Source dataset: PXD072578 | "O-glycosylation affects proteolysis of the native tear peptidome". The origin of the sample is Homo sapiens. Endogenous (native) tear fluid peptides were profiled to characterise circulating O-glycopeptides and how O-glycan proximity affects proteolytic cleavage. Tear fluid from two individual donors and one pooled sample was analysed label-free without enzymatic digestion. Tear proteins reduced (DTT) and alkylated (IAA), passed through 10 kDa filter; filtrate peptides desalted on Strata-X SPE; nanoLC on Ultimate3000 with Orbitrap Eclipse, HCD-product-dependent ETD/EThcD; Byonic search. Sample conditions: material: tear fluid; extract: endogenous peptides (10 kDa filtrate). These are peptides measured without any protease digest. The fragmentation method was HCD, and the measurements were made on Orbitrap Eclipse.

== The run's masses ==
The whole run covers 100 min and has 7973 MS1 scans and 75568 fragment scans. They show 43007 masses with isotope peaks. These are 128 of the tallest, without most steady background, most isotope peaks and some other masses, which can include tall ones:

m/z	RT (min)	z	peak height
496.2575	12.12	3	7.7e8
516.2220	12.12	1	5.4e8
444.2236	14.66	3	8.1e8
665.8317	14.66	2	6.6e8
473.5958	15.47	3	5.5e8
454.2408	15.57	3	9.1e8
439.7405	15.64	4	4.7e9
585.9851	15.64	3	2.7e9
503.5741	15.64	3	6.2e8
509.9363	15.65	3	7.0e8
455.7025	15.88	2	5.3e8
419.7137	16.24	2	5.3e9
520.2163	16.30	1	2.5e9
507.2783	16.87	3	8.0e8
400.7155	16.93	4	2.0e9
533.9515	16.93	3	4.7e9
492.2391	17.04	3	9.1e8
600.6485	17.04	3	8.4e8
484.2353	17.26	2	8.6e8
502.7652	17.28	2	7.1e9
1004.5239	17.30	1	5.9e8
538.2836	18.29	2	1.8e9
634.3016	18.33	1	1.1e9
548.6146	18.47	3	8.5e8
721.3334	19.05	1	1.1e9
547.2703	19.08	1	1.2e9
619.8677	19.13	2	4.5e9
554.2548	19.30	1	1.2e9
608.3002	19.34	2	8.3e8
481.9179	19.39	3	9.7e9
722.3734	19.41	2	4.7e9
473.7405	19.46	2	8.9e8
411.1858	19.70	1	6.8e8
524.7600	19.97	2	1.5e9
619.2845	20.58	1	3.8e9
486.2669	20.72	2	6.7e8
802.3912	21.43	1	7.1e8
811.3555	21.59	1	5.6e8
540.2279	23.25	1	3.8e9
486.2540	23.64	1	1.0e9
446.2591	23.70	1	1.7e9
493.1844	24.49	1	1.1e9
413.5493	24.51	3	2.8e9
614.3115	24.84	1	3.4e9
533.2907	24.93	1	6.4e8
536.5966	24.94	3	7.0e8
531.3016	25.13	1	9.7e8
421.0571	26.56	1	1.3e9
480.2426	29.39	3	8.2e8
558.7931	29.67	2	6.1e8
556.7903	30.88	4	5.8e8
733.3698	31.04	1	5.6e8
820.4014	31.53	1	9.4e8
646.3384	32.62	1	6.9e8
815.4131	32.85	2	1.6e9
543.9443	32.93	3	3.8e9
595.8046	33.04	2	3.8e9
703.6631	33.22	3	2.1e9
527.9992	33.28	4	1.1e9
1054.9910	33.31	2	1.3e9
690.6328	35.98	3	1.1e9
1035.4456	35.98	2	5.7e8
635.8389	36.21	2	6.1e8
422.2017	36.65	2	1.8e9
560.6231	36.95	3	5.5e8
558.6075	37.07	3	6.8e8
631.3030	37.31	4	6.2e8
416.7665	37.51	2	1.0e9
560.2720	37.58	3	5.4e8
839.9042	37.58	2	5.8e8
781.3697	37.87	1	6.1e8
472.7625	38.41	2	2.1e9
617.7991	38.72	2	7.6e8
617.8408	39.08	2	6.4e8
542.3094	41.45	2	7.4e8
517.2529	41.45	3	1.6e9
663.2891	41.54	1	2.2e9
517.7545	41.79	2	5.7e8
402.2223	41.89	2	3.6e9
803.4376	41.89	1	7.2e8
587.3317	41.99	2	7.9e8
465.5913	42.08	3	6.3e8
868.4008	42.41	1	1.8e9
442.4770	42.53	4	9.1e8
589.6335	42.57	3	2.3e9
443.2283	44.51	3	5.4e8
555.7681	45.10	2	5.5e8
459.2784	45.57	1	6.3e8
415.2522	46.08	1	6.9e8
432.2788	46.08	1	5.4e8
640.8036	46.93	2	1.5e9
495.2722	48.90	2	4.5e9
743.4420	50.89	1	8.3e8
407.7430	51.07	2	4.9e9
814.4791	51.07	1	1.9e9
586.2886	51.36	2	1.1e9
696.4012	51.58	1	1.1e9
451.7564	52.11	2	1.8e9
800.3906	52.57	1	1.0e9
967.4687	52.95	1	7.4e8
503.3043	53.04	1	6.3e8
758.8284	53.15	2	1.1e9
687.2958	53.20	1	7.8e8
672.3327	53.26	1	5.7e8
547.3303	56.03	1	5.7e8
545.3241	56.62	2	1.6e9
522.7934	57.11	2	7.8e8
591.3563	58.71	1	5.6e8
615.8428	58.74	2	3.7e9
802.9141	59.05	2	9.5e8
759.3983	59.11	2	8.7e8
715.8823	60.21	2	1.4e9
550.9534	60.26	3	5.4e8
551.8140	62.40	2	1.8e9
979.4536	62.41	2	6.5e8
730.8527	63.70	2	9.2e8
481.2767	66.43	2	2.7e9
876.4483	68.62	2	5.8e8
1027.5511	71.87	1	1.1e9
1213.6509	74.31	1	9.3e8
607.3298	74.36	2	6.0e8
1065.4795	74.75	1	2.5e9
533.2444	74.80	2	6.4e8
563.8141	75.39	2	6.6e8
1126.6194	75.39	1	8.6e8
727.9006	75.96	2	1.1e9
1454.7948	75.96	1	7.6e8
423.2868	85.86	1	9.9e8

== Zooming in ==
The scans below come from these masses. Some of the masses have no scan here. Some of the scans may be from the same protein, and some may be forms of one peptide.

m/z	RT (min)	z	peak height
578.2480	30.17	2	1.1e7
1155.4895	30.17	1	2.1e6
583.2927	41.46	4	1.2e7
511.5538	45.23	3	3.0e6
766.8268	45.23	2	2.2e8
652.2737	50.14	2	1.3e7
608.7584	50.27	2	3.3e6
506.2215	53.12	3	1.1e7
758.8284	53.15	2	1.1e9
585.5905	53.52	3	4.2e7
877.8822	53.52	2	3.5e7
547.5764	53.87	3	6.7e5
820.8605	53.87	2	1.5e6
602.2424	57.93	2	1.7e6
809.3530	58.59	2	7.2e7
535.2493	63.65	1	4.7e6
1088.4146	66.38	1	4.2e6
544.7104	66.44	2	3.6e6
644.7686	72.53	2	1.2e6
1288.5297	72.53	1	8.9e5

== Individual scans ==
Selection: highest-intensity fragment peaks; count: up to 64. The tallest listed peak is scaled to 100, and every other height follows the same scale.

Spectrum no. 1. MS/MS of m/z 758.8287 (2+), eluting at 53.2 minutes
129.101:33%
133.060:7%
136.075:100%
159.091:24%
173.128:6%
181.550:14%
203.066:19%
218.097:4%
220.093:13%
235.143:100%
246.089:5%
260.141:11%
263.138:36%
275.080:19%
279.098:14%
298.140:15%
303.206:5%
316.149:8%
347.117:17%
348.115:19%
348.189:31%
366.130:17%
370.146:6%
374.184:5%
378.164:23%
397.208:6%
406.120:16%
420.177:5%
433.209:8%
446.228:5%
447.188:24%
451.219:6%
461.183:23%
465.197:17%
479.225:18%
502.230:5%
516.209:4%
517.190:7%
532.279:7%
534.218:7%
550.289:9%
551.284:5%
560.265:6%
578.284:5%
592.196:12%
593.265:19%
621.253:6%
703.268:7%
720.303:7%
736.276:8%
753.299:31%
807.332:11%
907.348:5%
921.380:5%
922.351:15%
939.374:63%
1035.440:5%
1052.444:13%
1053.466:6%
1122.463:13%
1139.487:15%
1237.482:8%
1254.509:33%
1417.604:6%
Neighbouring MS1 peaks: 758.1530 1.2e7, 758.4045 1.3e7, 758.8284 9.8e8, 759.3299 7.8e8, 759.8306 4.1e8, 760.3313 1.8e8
Matches: {"VYDSIWC[Carbamidomethyl]NMKSN": "near certain"}
Annotated peaks: 136.075 (imm Y); 235.143 (a2); 939.374 (y7); 263.138 (b2); 1254.509 (y10); 753.299 (y6); 348.189 (y3); 447.188 (b4-H2O); 159.091 (imm W); 378.164 (b3); 461.183 (y7-H2O^2); 348.115 (internal YDS-H2O); 275.080 (internal C[Carbamidomethyl]N); 593.265 (y5); 203.066 (y2-NH3); 479.225 (y4); 465.197 (b4); 366.130 (internal YDS); 347.117 (internal WC[Carbamidomethyl]); 406.120 (internal C[Carbamidomethyl]NM); 1139.487 (y9); 298.140 (internal DSI-H2O); 922.351 (y7-NH3); 279.098 (internal YD); 1122.463 (y9-NH3); 220.093 (y2); 592.196 (internal WC[Carbamidomethyl]NM); 260.141 (internal MK); 550.289 (a5); 736.276 (y6-NH3); 316.149 (internal DSI); 1237.482 (y10-NH3); 133.060 (y1); 534.218 (internal C[Carbamidomethyl]NMK); 1417.604 (y11); 560.265 (b5-H2O); 502.230 (internal DSIW); 921.380 (y7-H2O); 1035.440 (y8-NH3); 246.089 (internal NM); 374.184 (internal NMK); 578.284 (b5)

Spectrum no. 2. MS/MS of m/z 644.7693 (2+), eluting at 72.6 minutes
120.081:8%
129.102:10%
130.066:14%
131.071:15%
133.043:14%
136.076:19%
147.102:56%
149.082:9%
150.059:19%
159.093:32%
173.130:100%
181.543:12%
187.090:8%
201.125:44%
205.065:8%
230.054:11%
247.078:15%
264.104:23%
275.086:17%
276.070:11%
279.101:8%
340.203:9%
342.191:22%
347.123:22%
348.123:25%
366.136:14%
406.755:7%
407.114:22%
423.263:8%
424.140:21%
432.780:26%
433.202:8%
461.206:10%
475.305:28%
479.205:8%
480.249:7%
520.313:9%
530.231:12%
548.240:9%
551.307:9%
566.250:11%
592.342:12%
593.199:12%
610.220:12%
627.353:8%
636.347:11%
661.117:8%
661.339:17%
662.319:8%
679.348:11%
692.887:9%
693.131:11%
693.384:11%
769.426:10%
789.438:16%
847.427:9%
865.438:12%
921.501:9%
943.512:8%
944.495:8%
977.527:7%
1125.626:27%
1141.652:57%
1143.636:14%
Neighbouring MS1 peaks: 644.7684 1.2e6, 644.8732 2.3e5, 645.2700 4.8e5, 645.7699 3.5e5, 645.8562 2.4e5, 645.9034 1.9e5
Matches: {"TVYDSIWC[Carbamidomethyl]NM": "near certain"}
Annotated peaks: 173.130 (a2); 201.125 (b2); 159.093 (imm W); 348.123 (internal YDS-H2O); 264.104 (y2); 407.114 (y3-NH3); 424.140 (y3); 136.076 (imm Y); 150.059 (y1); 247.078 (y2-NH3); 366.136 (internal YDS); 133.043 (imm C(cam)); 610.220 (y4); 593.199 (y4-NH3); 679.348 (b6); 566.250 (b5); 461.206 (b4-H2O); 548.240 (b5-H2O)

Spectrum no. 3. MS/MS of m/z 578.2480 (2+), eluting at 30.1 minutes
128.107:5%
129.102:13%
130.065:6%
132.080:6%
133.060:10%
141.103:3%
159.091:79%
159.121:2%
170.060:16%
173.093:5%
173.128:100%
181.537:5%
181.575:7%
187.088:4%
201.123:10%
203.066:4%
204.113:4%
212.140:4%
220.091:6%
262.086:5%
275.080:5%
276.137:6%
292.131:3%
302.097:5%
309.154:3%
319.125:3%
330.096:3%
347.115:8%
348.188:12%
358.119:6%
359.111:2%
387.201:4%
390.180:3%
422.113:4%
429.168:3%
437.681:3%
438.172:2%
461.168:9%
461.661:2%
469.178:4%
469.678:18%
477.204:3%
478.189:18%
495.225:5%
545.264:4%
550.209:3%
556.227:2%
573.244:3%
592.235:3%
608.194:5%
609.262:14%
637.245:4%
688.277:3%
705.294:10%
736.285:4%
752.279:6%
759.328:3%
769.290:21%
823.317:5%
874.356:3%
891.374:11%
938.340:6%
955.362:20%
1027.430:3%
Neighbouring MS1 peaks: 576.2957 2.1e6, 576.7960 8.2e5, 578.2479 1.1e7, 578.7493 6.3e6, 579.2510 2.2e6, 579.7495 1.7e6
Against scan 1, the neutral mass is about 361.16 Da lighter. Recurring here: scan 1's y1, y2 and y3.
Matches: {"SIWC[Carbamidomethyl]NM[Oxidation]KSN": "near certain"}
Annotated peaks: 173.128 (a2); 159.091 (imm W); 769.290 (y6); 955.362 (y7); 469.678 (y7-NH3^2); 478.189 (y7^2); 609.262 (y5); 348.188 (y3); 891.374 (y7-CH4SO); 133.060 (y1); 201.123 (b2); 705.294 (y6-CH4SO); 347.115 (internal WC[Carbamidomethyl]); 276.137 (internal M[Oxidation]K); 752.279 (y6-NH3); 220.091 (y2); 938.340 (y7-NH3); 495.225 (y4); 262.086 (internal NM[Oxidation]); 608.194 (internal WC[Carbamidomethyl]NM[Oxidation]); 275.080 (internal C[Carbamidomethyl]N); 545.264 (y5-CH4SO); 203.066 (y2-NH3); 469.178 (y7-H2O^2); 422.113 (internal C[Carbamidomethyl]NM[Oxidation]); 387.201 (b3); 550.209 (internal C[Carbamidomethyl]NM[Oxidation]K); 477.204 (y4-H2O); 592.235 (y5-NH3); 390.180 (internal NM[Oxidation]K)

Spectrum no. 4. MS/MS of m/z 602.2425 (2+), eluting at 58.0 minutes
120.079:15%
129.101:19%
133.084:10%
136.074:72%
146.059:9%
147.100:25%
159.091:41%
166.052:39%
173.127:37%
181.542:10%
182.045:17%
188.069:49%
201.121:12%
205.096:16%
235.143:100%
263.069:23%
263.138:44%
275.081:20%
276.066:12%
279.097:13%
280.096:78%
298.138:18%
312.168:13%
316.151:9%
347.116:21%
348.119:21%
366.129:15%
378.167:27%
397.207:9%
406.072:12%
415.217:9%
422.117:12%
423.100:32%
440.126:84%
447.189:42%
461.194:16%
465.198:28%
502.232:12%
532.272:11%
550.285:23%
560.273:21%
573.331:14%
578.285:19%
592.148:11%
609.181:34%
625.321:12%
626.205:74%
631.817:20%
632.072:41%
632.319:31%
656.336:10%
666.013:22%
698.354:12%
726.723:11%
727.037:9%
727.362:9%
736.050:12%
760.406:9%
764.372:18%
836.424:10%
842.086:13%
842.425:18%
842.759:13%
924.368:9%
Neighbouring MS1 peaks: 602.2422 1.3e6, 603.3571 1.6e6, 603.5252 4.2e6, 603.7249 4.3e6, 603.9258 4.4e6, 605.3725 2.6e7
Relative to scan 1, this peptide measures about 313.17 Da lighter. Shared peaks include that scan's b2, b3, b4 and b5. Shifted by that mass: that scan's y4 to 166.052 (y1 here), y5 to 280.096 (y2 here), y6 to 440.126 (y3 here), y7 to 626.205 (y4 here).
Matches: {"VYDSIWC[Carbamidomethyl]NM[Oxidation]": "near certain"}
Annotated peaks: 235.143 (a2); 440.126 (y3); 280.096 (y2); 626.205 (y4); 136.074 (imm Y); 263.138 (b2); 447.189 (b4-H2O); 159.091 (imm W); 166.052 (y1); 609.181 (y4-NH3); 423.100 (y3-NH3); 465.198 (b4); 378.167 (b3); 263.069 (y2-NH3); 550.285 (a5); 348.119 (internal YDS-H2O); 347.116 (internal WC[Carbamidomethyl]); 560.273 (b5-H2O); 275.081 (internal C[Carbamidomethyl]N); 578.285 (b5); 298.138 (internal DSI-H2O); 366.129 (internal YDS); 279.097 (internal YD); 422.117 (y3-H2O); 502.232 (internal DSIW); 316.151 (internal DSI)

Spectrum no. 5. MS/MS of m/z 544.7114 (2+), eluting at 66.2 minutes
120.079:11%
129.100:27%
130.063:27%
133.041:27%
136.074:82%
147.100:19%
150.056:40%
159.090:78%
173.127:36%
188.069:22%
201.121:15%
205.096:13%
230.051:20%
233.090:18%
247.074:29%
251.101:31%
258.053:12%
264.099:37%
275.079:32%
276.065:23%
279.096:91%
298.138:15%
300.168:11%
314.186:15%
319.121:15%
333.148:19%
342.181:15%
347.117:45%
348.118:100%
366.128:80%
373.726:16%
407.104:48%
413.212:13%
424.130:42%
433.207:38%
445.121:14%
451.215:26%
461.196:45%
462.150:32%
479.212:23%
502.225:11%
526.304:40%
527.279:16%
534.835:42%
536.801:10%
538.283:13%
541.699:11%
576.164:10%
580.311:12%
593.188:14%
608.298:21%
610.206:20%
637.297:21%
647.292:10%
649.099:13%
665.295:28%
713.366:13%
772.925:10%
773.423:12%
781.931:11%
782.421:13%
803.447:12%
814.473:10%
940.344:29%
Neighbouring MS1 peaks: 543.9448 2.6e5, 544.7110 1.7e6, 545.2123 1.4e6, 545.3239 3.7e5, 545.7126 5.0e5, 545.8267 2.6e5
Compared with scan 2, the neutral mass is about 200.12 Da lighter. Shared peaks include that scan's y1, y2, y3 and y4. Shifted by that mass: that scan's b5 to 366.128 (b3 here).
Matches: {"YDSIWC[Carbamidomethyl]NM": "near certain"}
Annotated peaks: 348.118 (b3-H2O); 279.096 (b2); 136.074 (imm Y); 366.128 (b3); 159.090 (imm W); 407.104 (y3-NH3); 347.117 (internal WC[Carbamidomethyl]); 461.196 (b4-H2O); 424.130 (y3); 150.056 (y1); 264.099 (y2); 173.127 (internal SI-CO); 275.079 (internal C[Carbamidomethyl]N); 251.101 (a2); 247.074 (y2-NH3); 665.295 (b5); 133.041 (imm C(cam)); 451.215 (a4); 479.212 (b4); 637.297 (a5); 610.206 (y4); 319.121 (internal WC[Carbamidomethyl]-CO); 201.121 (internal SI); 593.188 (y4-NH3); 502.225 (internal DSIW); 300.168 (internal IW)

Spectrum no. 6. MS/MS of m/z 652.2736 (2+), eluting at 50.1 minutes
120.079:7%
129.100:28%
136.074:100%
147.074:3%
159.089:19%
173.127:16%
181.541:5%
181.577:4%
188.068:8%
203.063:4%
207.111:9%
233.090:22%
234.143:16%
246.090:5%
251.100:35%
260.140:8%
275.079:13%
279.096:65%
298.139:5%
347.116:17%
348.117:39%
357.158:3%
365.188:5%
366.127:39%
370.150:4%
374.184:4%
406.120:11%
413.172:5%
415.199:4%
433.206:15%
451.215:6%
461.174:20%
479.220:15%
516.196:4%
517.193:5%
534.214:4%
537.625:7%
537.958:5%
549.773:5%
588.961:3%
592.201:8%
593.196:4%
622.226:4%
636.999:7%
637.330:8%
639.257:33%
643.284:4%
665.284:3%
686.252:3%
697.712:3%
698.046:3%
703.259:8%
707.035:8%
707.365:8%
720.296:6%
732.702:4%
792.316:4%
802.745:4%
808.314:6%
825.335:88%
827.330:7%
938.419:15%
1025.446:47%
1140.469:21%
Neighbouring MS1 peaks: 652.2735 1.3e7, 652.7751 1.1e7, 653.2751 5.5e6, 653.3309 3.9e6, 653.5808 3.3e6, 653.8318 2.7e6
Relative to scan 5, this peptide measures about 215.12 Da heavier. Shared peaks include scan 5's b2, b3, b4 and b5. Shifted by that mass: that scan's y1 to 365.188 (y3 here), y3 to 639.257 (y5 here).
Matches: {"YDSIWC[Carbamidomethyl]NMKS": "near certain"}
Annotated peaks: 136.074 (imm Y); 825.335 (b6); 279.096 (b2); 1025.446 (y8); 366.127 (b3); 348.117 (b3-H2O); 251.100 (a2); 639.257 (y5); 1140.469 (y9); 159.089 (imm W); 347.116 (internal WC[Carbamidomethyl]); 234.143 (y2); 938.419 (y7); 479.220 (b4); 275.079 (internal C[Carbamidomethyl]N); 406.120 (internal C[Carbamidomethyl]NM); 592.201 (internal WC[Carbamidomethyl]NM); 260.140 (internal MK); 451.215 (a4); 808.314 (y6-NH3); 413.172 (y6^2); 246.090 (internal NM); 365.188 (y3); 374.184 (internal NMK); 534.214 (internal C[Carbamidomethyl]NMK); 622.226 (y5-NH3); 665.284 (b5)

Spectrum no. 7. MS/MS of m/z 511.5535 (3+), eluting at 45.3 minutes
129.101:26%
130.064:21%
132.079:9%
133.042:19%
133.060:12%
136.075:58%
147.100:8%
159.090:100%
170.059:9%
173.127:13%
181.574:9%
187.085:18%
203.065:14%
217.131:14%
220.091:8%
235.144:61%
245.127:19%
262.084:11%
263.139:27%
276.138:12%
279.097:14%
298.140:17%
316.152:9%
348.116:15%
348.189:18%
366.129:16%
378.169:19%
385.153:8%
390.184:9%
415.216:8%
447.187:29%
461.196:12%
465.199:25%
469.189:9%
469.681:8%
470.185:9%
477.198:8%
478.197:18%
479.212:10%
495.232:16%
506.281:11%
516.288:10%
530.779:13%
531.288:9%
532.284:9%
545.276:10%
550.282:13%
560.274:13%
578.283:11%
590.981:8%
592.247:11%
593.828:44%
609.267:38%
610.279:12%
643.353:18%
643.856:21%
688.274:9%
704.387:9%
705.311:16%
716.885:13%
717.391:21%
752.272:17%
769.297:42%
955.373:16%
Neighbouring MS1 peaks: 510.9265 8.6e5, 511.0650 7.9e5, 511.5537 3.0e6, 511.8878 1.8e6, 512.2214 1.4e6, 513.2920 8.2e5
Compared with scan 1, this peptide measures about 16.00 Da heavier. Recurring here: that scan's b2, b3, b4, b5, y1, y2 and y3. Shifted by that mass: that scan's y4 to 495.232, y5 to 609.267, y6 to 769.297, y7 to 955.373.
Matches: {"VYDSIWC[Carbamidomethyl]NM[Oxidation]KSN": "near certain"}
Annotated peaks: 159.090 (imm W); 235.144 (a2); 136.075 (imm Y); 769.297 (y6); 609.267 (y5); 447.187 (b4-H2O); 263.139 (b2); 465.199 (b4); 133.042 (imm C(cam)); 245.127 (b2-H2O); 378.169 (b3); 348.189 (y3); 478.197 (y7^2); 298.140 (internal DSI-H2O); 752.272 (y6-NH3); 366.129 (internal YDS); 495.232 (y4); 955.373 (y7); 279.097 (internal YD); 203.065 (y2-NH3); 560.274 (b5-H2O); 133.060 (y1); 276.138 (internal M[Oxidation]K); 578.283 (b5); 592.247 (y5-NH3); 262.084 (internal NM[Oxidation]); 479.212 (internal YDSI); 316.152 (internal DSI); 469.189 (y7-H2O^2); 390.184 (internal NM[Oxidation]K); 470.185 (y7-NH3^2 iso1); 385.153 (y6^2); 220.091 (y2); 469.681 (y7-NH3^2)

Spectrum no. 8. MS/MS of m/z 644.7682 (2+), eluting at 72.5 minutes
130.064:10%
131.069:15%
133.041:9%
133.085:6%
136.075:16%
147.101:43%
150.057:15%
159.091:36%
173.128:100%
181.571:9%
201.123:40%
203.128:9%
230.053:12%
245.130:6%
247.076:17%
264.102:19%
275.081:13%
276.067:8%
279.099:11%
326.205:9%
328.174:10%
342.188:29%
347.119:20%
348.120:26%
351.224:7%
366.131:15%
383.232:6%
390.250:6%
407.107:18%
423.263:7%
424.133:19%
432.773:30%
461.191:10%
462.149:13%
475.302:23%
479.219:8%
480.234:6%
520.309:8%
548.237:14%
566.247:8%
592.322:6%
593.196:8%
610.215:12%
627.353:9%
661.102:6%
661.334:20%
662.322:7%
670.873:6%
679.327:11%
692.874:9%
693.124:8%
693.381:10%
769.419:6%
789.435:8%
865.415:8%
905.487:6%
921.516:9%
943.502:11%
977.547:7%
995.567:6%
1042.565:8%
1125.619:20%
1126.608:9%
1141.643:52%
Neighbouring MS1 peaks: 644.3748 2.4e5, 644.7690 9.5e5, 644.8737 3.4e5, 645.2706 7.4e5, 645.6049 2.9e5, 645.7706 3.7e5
Same precursor as scan 2 and at about the same time. Shared peaks include that scan's b2, b5, y1, y2, y3 and y4.
Matches: {"TVYDSIWC[Carbamidomethyl]NM": "near certain"}
Annotated peaks: 173.128 (a2); 201.123 (b2); 159.091 (imm W); 348.120 (internal YDS-H2O); 264.102 (y2); 424.133 (y3); 407.107 (y3-NH3); 247.076 (y2-NH3); 136.075 (imm Y); 366.131 (internal YDS); 150.057 (y1); 548.237 (b5-H2O); 610.215 (y4); 679.327 (b6); 593.196 (y4-NH3); 479.219 (b4); 566.247 (b5); 865.415 (b7)

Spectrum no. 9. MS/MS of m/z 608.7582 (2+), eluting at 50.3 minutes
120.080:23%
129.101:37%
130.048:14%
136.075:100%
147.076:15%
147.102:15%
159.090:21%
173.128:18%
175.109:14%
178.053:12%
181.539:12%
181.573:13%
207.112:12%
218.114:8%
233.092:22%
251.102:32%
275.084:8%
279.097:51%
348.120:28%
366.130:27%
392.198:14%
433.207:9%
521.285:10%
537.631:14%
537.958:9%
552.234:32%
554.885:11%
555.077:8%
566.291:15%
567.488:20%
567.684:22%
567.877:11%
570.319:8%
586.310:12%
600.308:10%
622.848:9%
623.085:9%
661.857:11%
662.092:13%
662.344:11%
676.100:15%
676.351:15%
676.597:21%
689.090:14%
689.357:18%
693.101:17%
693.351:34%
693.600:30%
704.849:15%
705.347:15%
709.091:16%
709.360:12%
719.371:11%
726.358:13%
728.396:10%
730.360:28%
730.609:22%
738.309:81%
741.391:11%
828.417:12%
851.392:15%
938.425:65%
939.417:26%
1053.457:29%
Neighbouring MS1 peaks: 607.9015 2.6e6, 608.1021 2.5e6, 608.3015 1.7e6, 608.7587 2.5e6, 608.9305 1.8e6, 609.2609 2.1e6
Compared with scan 6, the neutral mass is about 87.03 Da lighter. Shared peaks include that scan's b2 and b3. Moved by the same mass: that scan's y5 to 552.234 (y4 here), y7 to 851.392 (y6 here), y8 to 938.425 (y7 here), y9 to 1053.457 (y8 here).
Matches: {"YDSIWC[Carbamidomethyl]NMK": "near certain"}
Annotated peaks: 136.075 (imm Y); 738.309 (y5); 938.425 (y7); 279.097 (b2); 129.101 (y1-H2O); 251.102 (a2); 552.234 (y4); 1053.457 (y8); 348.120 (b3-H2O); 366.130 (b3); 159.090 (imm W); 851.392 (y6); 392.198 (y3)

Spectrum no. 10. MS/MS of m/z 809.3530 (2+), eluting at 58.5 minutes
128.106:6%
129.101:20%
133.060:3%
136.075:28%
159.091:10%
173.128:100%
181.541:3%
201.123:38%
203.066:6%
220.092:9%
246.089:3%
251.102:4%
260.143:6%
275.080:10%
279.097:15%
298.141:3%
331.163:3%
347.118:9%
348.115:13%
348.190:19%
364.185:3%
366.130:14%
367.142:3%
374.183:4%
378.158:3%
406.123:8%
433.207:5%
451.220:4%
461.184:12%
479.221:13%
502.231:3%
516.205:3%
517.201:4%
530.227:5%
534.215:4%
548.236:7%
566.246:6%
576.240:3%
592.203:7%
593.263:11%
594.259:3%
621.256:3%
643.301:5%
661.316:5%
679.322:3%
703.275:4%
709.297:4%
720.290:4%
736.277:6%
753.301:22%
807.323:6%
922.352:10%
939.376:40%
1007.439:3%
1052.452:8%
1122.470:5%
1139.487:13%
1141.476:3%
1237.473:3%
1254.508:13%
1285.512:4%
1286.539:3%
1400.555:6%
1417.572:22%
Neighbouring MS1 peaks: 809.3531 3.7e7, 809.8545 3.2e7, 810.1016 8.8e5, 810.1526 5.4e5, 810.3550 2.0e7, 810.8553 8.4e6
Against scan 1, the neutral mass is about 101.05 Da heavier. Recurring here: that scan's y1, y2, y3, y5, y6, y7 and y10. Shifted by that mass: scan 1's b2 to 364.185 (b3 here), b3 to 479.221 (b4 here), b4 to 566.246 (b5 here), b5 to 679.322 (b6 here).
Matches: {"TVYDSIWC[Carbamidomethyl]NMKSN": "near certain"}
Annotated peaks: 173.128 (a2); 939.376 (y7); 201.123 (b2); 136.075 (imm Y); 1417.572 (y11); 753.301 (y6); 348.190 (y3); 279.097 (internal YD); 366.130 (internal YDS); 348.115 (internal YDS-H2O); 479.221 (b4); 1139.487 (b9); 1254.508 (y10); 461.184 (y7-H2O^2); 593.263 (y5); 922.352 (y7-NH3); 159.091 (imm W); 275.080 (internal C[Carbamidomethyl]N); 347.118 (internal WC[Carbamidomethyl]); 220.092 (y2); 1052.452 (y8); 406.123 (internal C[Carbamidomethyl]NM); 592.203 (internal WC[Carbamidomethyl]NM); 548.236 (b5-H2O); 260.143 (internal MK); 203.066 (y2-NH3); 1400.555 (y11-NH3); 566.246 (b5); 736.277 (y6-NH3); 1122.470 (b9-NH3); 661.316 (b6-H2O); 534.215 (internal C[Carbamidomethyl]NMK); 251.102 (internal YD-CO); 709.297 (y11^2); 374.183 (internal NMK); 451.220 (a4); 133.060 (y1); 364.185 (b3); 679.322 (b6); 1237.473 (y10-NH3); 1007.439 (b8-H2O); 576.240 (y5-NH3); 502.231 (internal DSIW); 331.163 (y3-NH3); 246.089 (internal NM)

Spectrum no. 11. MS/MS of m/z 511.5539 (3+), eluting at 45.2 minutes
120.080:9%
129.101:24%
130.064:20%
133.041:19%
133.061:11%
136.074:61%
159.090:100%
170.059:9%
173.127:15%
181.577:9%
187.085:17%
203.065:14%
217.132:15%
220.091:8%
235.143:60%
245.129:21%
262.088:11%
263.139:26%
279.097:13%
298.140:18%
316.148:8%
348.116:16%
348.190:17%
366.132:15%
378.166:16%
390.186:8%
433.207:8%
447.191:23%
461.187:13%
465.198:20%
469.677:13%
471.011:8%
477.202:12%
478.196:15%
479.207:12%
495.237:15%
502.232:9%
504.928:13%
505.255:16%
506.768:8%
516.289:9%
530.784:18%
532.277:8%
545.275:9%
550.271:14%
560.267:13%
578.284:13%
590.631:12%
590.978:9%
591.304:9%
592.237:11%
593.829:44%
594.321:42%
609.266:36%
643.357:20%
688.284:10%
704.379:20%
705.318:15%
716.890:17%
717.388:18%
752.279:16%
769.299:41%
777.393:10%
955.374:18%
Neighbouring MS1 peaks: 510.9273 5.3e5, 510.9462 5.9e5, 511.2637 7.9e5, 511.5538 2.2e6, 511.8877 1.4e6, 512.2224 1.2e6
The same precursor as scan 7 and at about the same time. Shared peaks include that scan's b5, y1, y2, y3, y5, y6, y7 and y7^2.
Matches: {"VYDSIWC[Carbamidomethyl]NM[Oxidation]KSN": "near certain"}
Annotated peaks: 159.090 (imm W); 136.074 (imm Y); 235.143 (a2); 769.299 (y6); 609.266 (y5); 263.139 (b2); 447.191 (b4-H2O); 245.129 (b2-H2O); 465.198 (b4); 133.041 (imm C(cam)); 298.140 (internal DSI-H2O); 955.374 (y7); 348.190 (y3); 752.279 (y6-NH3); 378.166 (b3); 348.116 (internal YDS-H2O); 366.132 (internal YDS); 478.196 (y7^2); 203.065 (y2-NH3); 279.097 (internal YD); 469.677 (y7-NH3^2); 578.284 (b5); 560.267 (b5-H2O); 133.061 (y1); 262.088 (internal NM[Oxidation]); 592.237 (y5-NH3); 502.232 (internal DSIW); 220.091 (y2); 316.148 (internal DSI)

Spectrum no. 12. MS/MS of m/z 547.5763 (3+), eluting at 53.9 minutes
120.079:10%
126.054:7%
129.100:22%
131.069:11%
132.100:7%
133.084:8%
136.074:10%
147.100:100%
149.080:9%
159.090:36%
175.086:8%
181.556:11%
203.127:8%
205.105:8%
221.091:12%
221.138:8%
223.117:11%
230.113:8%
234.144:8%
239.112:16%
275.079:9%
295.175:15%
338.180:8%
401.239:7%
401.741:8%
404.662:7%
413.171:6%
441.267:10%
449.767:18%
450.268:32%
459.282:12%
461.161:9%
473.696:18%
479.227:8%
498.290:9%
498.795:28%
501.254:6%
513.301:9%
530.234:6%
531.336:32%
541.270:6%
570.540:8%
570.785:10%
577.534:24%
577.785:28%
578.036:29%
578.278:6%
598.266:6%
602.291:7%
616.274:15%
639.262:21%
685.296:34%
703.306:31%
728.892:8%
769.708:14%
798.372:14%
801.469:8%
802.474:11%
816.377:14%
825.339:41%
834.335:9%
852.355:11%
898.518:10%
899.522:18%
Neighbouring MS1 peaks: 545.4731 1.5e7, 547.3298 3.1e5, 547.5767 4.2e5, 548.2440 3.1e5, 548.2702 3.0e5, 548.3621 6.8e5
Compared with scan 6, this peptide measures about 337.17 Da heavier. The peaks in common include that scan's y2, y5 and y6^2. Shifted by that mass: that scan's b2 to 616.274 (b5 here), b3 to 703.306 (b6 here), b4 to 816.377 (b7 here).
Matches: {"HTVYDSIWC[Carbamidomethyl]NMKS": "near certain"}
Annotated peaks: 825.339 (y6); 159.090 (imm W); 685.296 (b6-H2O); 703.306 (b6); 639.262 (y5); 239.112 (b2); 616.274 (b5); 816.377 (b7); 798.372 (b7-H2O); 136.074 (imm Y); 461.161 (internal WC[Carbamidomethyl]N); 234.144 (y2); 338.180 (b3); 479.227 (y4); 404.662 (y6-NH3^2); 598.266 (b5-H2O); 413.171 (y6^2); 501.254 (b4)

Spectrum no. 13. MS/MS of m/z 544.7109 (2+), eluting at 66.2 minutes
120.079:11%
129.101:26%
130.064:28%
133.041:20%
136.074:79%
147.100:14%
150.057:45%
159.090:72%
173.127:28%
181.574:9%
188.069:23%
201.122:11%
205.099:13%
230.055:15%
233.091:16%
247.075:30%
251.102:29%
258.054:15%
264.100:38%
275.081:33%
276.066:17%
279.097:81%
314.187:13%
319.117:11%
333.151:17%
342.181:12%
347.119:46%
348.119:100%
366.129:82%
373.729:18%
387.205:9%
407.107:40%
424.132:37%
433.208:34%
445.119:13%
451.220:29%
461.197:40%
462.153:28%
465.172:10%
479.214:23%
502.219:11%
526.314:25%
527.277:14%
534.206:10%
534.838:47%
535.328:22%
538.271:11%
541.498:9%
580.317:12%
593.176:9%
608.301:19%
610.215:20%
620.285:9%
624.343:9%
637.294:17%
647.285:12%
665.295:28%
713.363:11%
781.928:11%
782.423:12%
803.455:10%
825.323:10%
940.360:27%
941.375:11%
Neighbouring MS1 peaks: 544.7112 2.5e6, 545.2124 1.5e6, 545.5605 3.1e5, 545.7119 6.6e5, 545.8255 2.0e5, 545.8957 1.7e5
Same precursor as scan 5 and at about the same time. Shared peaks include scan 5's b2, b3, b4, b5, y1, y2, y3 and y4.
Matches: {"YDSIWC[Carbamidomethyl]NM": "near certain"}
Annotated peaks: 348.119 (b3-H2O); 366.129 (b3); 279.097 (b2); 136.074 (imm Y); 159.090 (imm W); 347.119 (internal WC[Carbamidomethyl]); 150.057 (y1); 461.197 (b4-H2O); 407.107 (y3-NH3); 264.100 (y2); 424.132 (y3); 275.081 (internal C[Carbamidomethyl]N); 247.075 (y2-NH3); 451.220 (a4); 251.102 (a2); 173.127 (internal SI-CO); 665.295 (b5); 479.214 (b4); 610.215 (y4); 133.041 (imm C(cam)); 637.294 (a5); 647.285 (b5-H2O); 201.122 (internal SI); 825.323 (b6); 387.205 (internal SIW); 593.176 (y4-NH3)

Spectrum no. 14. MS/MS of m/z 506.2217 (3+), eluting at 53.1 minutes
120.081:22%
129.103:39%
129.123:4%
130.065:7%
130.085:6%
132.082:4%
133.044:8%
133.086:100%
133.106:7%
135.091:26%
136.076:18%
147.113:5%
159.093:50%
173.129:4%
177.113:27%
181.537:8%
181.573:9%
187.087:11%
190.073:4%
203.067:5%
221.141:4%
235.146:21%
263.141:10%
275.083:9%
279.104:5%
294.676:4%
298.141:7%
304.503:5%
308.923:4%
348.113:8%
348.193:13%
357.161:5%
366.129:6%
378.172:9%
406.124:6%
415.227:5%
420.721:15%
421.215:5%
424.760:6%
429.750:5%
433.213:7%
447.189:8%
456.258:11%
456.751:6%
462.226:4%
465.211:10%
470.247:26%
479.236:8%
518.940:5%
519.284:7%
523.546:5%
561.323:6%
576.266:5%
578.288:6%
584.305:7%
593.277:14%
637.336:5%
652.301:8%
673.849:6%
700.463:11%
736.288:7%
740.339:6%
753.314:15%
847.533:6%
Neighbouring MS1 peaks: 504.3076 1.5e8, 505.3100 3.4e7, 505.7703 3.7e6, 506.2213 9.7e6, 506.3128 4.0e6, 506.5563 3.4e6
Same neutral mass as scan 1, in a different charge state and at about the same time. Recurring here: scan 1's b2, b3, b5, y3, y4, y5 and y6.
Matches: {"VYDSIWC[Carbamidomethyl]NMKSN": "near certain"}
Annotated peaks: 159.093 (imm W); 235.146 (a2); 136.076 (imm Y); 753.314 (y6); 593.277 (y5); 348.193 (y3); 465.211 (b4); 263.141 (b2); 378.172 (b3); 133.044 (imm C(cam)); 479.236 (y4); 447.189 (b4-H2O); 736.288 (y6-NH3); 578.288 (b5); 406.124 (internal C[Carbamidomethyl]NM); 203.067 (y2-NH3)

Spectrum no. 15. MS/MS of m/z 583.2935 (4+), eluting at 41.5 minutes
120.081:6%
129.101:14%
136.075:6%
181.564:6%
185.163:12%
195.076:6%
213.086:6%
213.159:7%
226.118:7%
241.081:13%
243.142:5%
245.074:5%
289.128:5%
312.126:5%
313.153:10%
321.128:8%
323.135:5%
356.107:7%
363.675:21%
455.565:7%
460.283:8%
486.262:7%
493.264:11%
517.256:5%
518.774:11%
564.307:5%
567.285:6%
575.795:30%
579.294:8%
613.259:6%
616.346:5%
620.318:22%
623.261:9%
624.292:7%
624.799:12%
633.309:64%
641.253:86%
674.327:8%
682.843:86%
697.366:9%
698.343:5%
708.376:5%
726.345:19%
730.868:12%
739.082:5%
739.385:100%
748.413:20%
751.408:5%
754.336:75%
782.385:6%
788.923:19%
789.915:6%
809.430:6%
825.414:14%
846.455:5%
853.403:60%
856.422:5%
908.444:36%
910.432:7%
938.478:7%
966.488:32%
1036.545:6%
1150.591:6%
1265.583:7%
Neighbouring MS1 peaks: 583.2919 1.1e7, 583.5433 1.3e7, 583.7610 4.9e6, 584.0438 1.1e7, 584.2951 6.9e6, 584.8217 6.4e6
Matches: {"[Gln->pyro-Glu]-QEDERIVLVDNKC[Carbamidomethyl]KC[Carbamidomethyl]ARIT": "near certain"}
Annotated peaks: 739.385 (y12^2); 641.253 (b5); 682.843 (y11^2); 754.336 (b6); 633.309 (y10^2); 853.403 (b7); 908.444 (y7); 966.488 (b8); 575.795 (y9^2); 620.318 (y5); 748.413 (y6); 726.345 (a6); 788.923 (y13^2); 825.414 (a7); 241.081 (b2); 730.868 (y12-NH3^2); 624.799 (y10-NH3^2); 185.163 (internal IV-CO); 493.264 (y12^3); 518.774 (y8^2); 697.366 (y17^3); 321.128 (b5^2); 674.327 (y11-NH3^2); 460.283 (y4); 624.292 (b15^3); 356.107 (b3); 213.159 (internal IV); 455.565 (y11^3); 567.285 (y9-NH3^2); 613.259 (a5); 1150.591 (y9); 1036.545 (y8); 213.086 (a2); 312.126 (b5-H2O^2)

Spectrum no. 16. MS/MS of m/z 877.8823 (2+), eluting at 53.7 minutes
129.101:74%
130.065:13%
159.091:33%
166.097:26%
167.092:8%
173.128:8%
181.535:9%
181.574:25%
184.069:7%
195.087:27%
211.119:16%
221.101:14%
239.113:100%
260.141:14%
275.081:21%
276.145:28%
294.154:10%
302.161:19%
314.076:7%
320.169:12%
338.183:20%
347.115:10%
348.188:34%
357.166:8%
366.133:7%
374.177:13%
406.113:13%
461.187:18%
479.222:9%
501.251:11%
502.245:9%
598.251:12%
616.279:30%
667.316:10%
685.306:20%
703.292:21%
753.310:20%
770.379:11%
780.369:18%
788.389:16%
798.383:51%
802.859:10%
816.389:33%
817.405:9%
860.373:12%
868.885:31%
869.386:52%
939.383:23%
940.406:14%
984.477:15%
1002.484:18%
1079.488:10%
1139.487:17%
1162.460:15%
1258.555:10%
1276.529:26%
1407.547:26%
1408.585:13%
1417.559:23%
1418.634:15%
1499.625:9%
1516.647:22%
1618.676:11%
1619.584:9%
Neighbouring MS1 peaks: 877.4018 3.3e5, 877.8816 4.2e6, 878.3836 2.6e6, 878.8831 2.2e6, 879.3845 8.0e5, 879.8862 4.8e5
Against scan 12, this peptide measures about 114.04 Da heavier. The peaks in common include that scan's b2, b3, b4, b5, b6 and b7. Shifted by that mass: scan 12's y2 to 348.188 (y3 here), y5 to 753.310 (y6 here), y6 to 939.383 (y7 here).
Matches: {"HTVYDSIWC[Carbamidomethyl]NMKSN": "near certain"}
Annotated peaks: 239.113 (b2); 869.386 (prec-NH3^2); 798.383 (b7-H2O); 348.188 (y3); 159.091 (imm W); 816.389 (b7); 868.885 (prec-H2O^2); 616.279 (b5); 1276.529 (b10); 939.383 (y7); 1516.647 (y12); 275.081 (internal C[Carbamidomethyl]N); 703.292 (b6); 338.183 (b3); 685.306 (b6-H2O); 753.310 (y6); 461.187 (y7-H2O^2); 1002.484 (b8); 1139.487 (y9); 788.389 (a7); 211.119 (a2); 984.477 (b8-H2O); 260.141 (internal MK); 221.101 (b2-H2O); 598.251 (b5-H2O); 320.169 (b3-H2O); 501.251 (b4); 802.859 (b13-H2O^2); 1258.555 (b10-H2O); 347.115 (internal WC[Carbamidomethyl]); 479.222 (y4); 1499.625 (y12-NH3)

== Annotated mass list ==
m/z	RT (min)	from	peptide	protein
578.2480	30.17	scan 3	SIWC[Carbamidomethyl]NM[Oxidation]KSN	SCGB2A1
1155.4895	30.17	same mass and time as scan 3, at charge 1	SIWC[Carbamidomethyl]NM[Oxidation]KSN	SCGB2A1
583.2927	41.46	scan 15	[Gln->pyro-Glu]-QEDERIVLVDNKC[Carbamidomethyl]KC[Carbamidomethyl]ARIT	JCHAIN
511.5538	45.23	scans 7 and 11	VYDSIWC[Carbamidomethyl]NM[Oxidation]KSN	SCGB2A1
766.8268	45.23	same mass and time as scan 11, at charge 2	VYDSIWC[Carbamidomethyl]NM[Oxidation]KSN	SCGB2A1
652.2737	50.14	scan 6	YDSIWC[Carbamidomethyl]NMKS	SCGB2A1
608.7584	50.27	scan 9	YDSIWC[Carbamidomethyl]NMK	SCGB2A1
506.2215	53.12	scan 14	VYDSIWC[Carbamidomethyl]NMKSN	SCGB2A1
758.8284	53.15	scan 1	VYDSIWC[Carbamidomethyl]NMKSN	SCGB2A1
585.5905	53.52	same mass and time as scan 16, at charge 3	HTVYDSIWC[Carbamidomethyl]NMKSN	SCGB2A1
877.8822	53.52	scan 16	HTVYDSIWC[Carbamidomethyl]NMKSN	SCGB2A1
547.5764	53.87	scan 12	HTVYDSIWC[Carbamidomethyl]NMKS	SCGB2A1
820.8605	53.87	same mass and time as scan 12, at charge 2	HTVYDSIWC[Carbamidomethyl]NMKS	SCGB2A1
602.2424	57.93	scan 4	VYDSIWC[Carbamidomethyl]NM[Oxidation]	SCGB2A1
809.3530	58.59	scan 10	TVYDSIWC[Carbamidomethyl]NMKSN	SCGB2A1
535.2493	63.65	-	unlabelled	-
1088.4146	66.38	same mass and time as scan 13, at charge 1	YDSIWC[Carbamidomethyl]NM	SCGB2A1
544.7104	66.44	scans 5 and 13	YDSIWC[Carbamidomethyl]NM	SCGB2A1
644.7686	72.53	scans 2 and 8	TVYDSIWC[Carbamidomethyl]NM	SCGB2A1
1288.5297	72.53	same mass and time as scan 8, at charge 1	TVYDSIWC[Carbamidomethyl]NM	SCGB2A1

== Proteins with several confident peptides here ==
- Scans 1, 2, 3, 4, 5, 6, 7, 8, 9, 10, 11, 12, 13, 14 and 16: 10 peptides of Mammaglobin-B (SCGB2A1, O75556). These scans cover residues 82-95 of its 95 residues.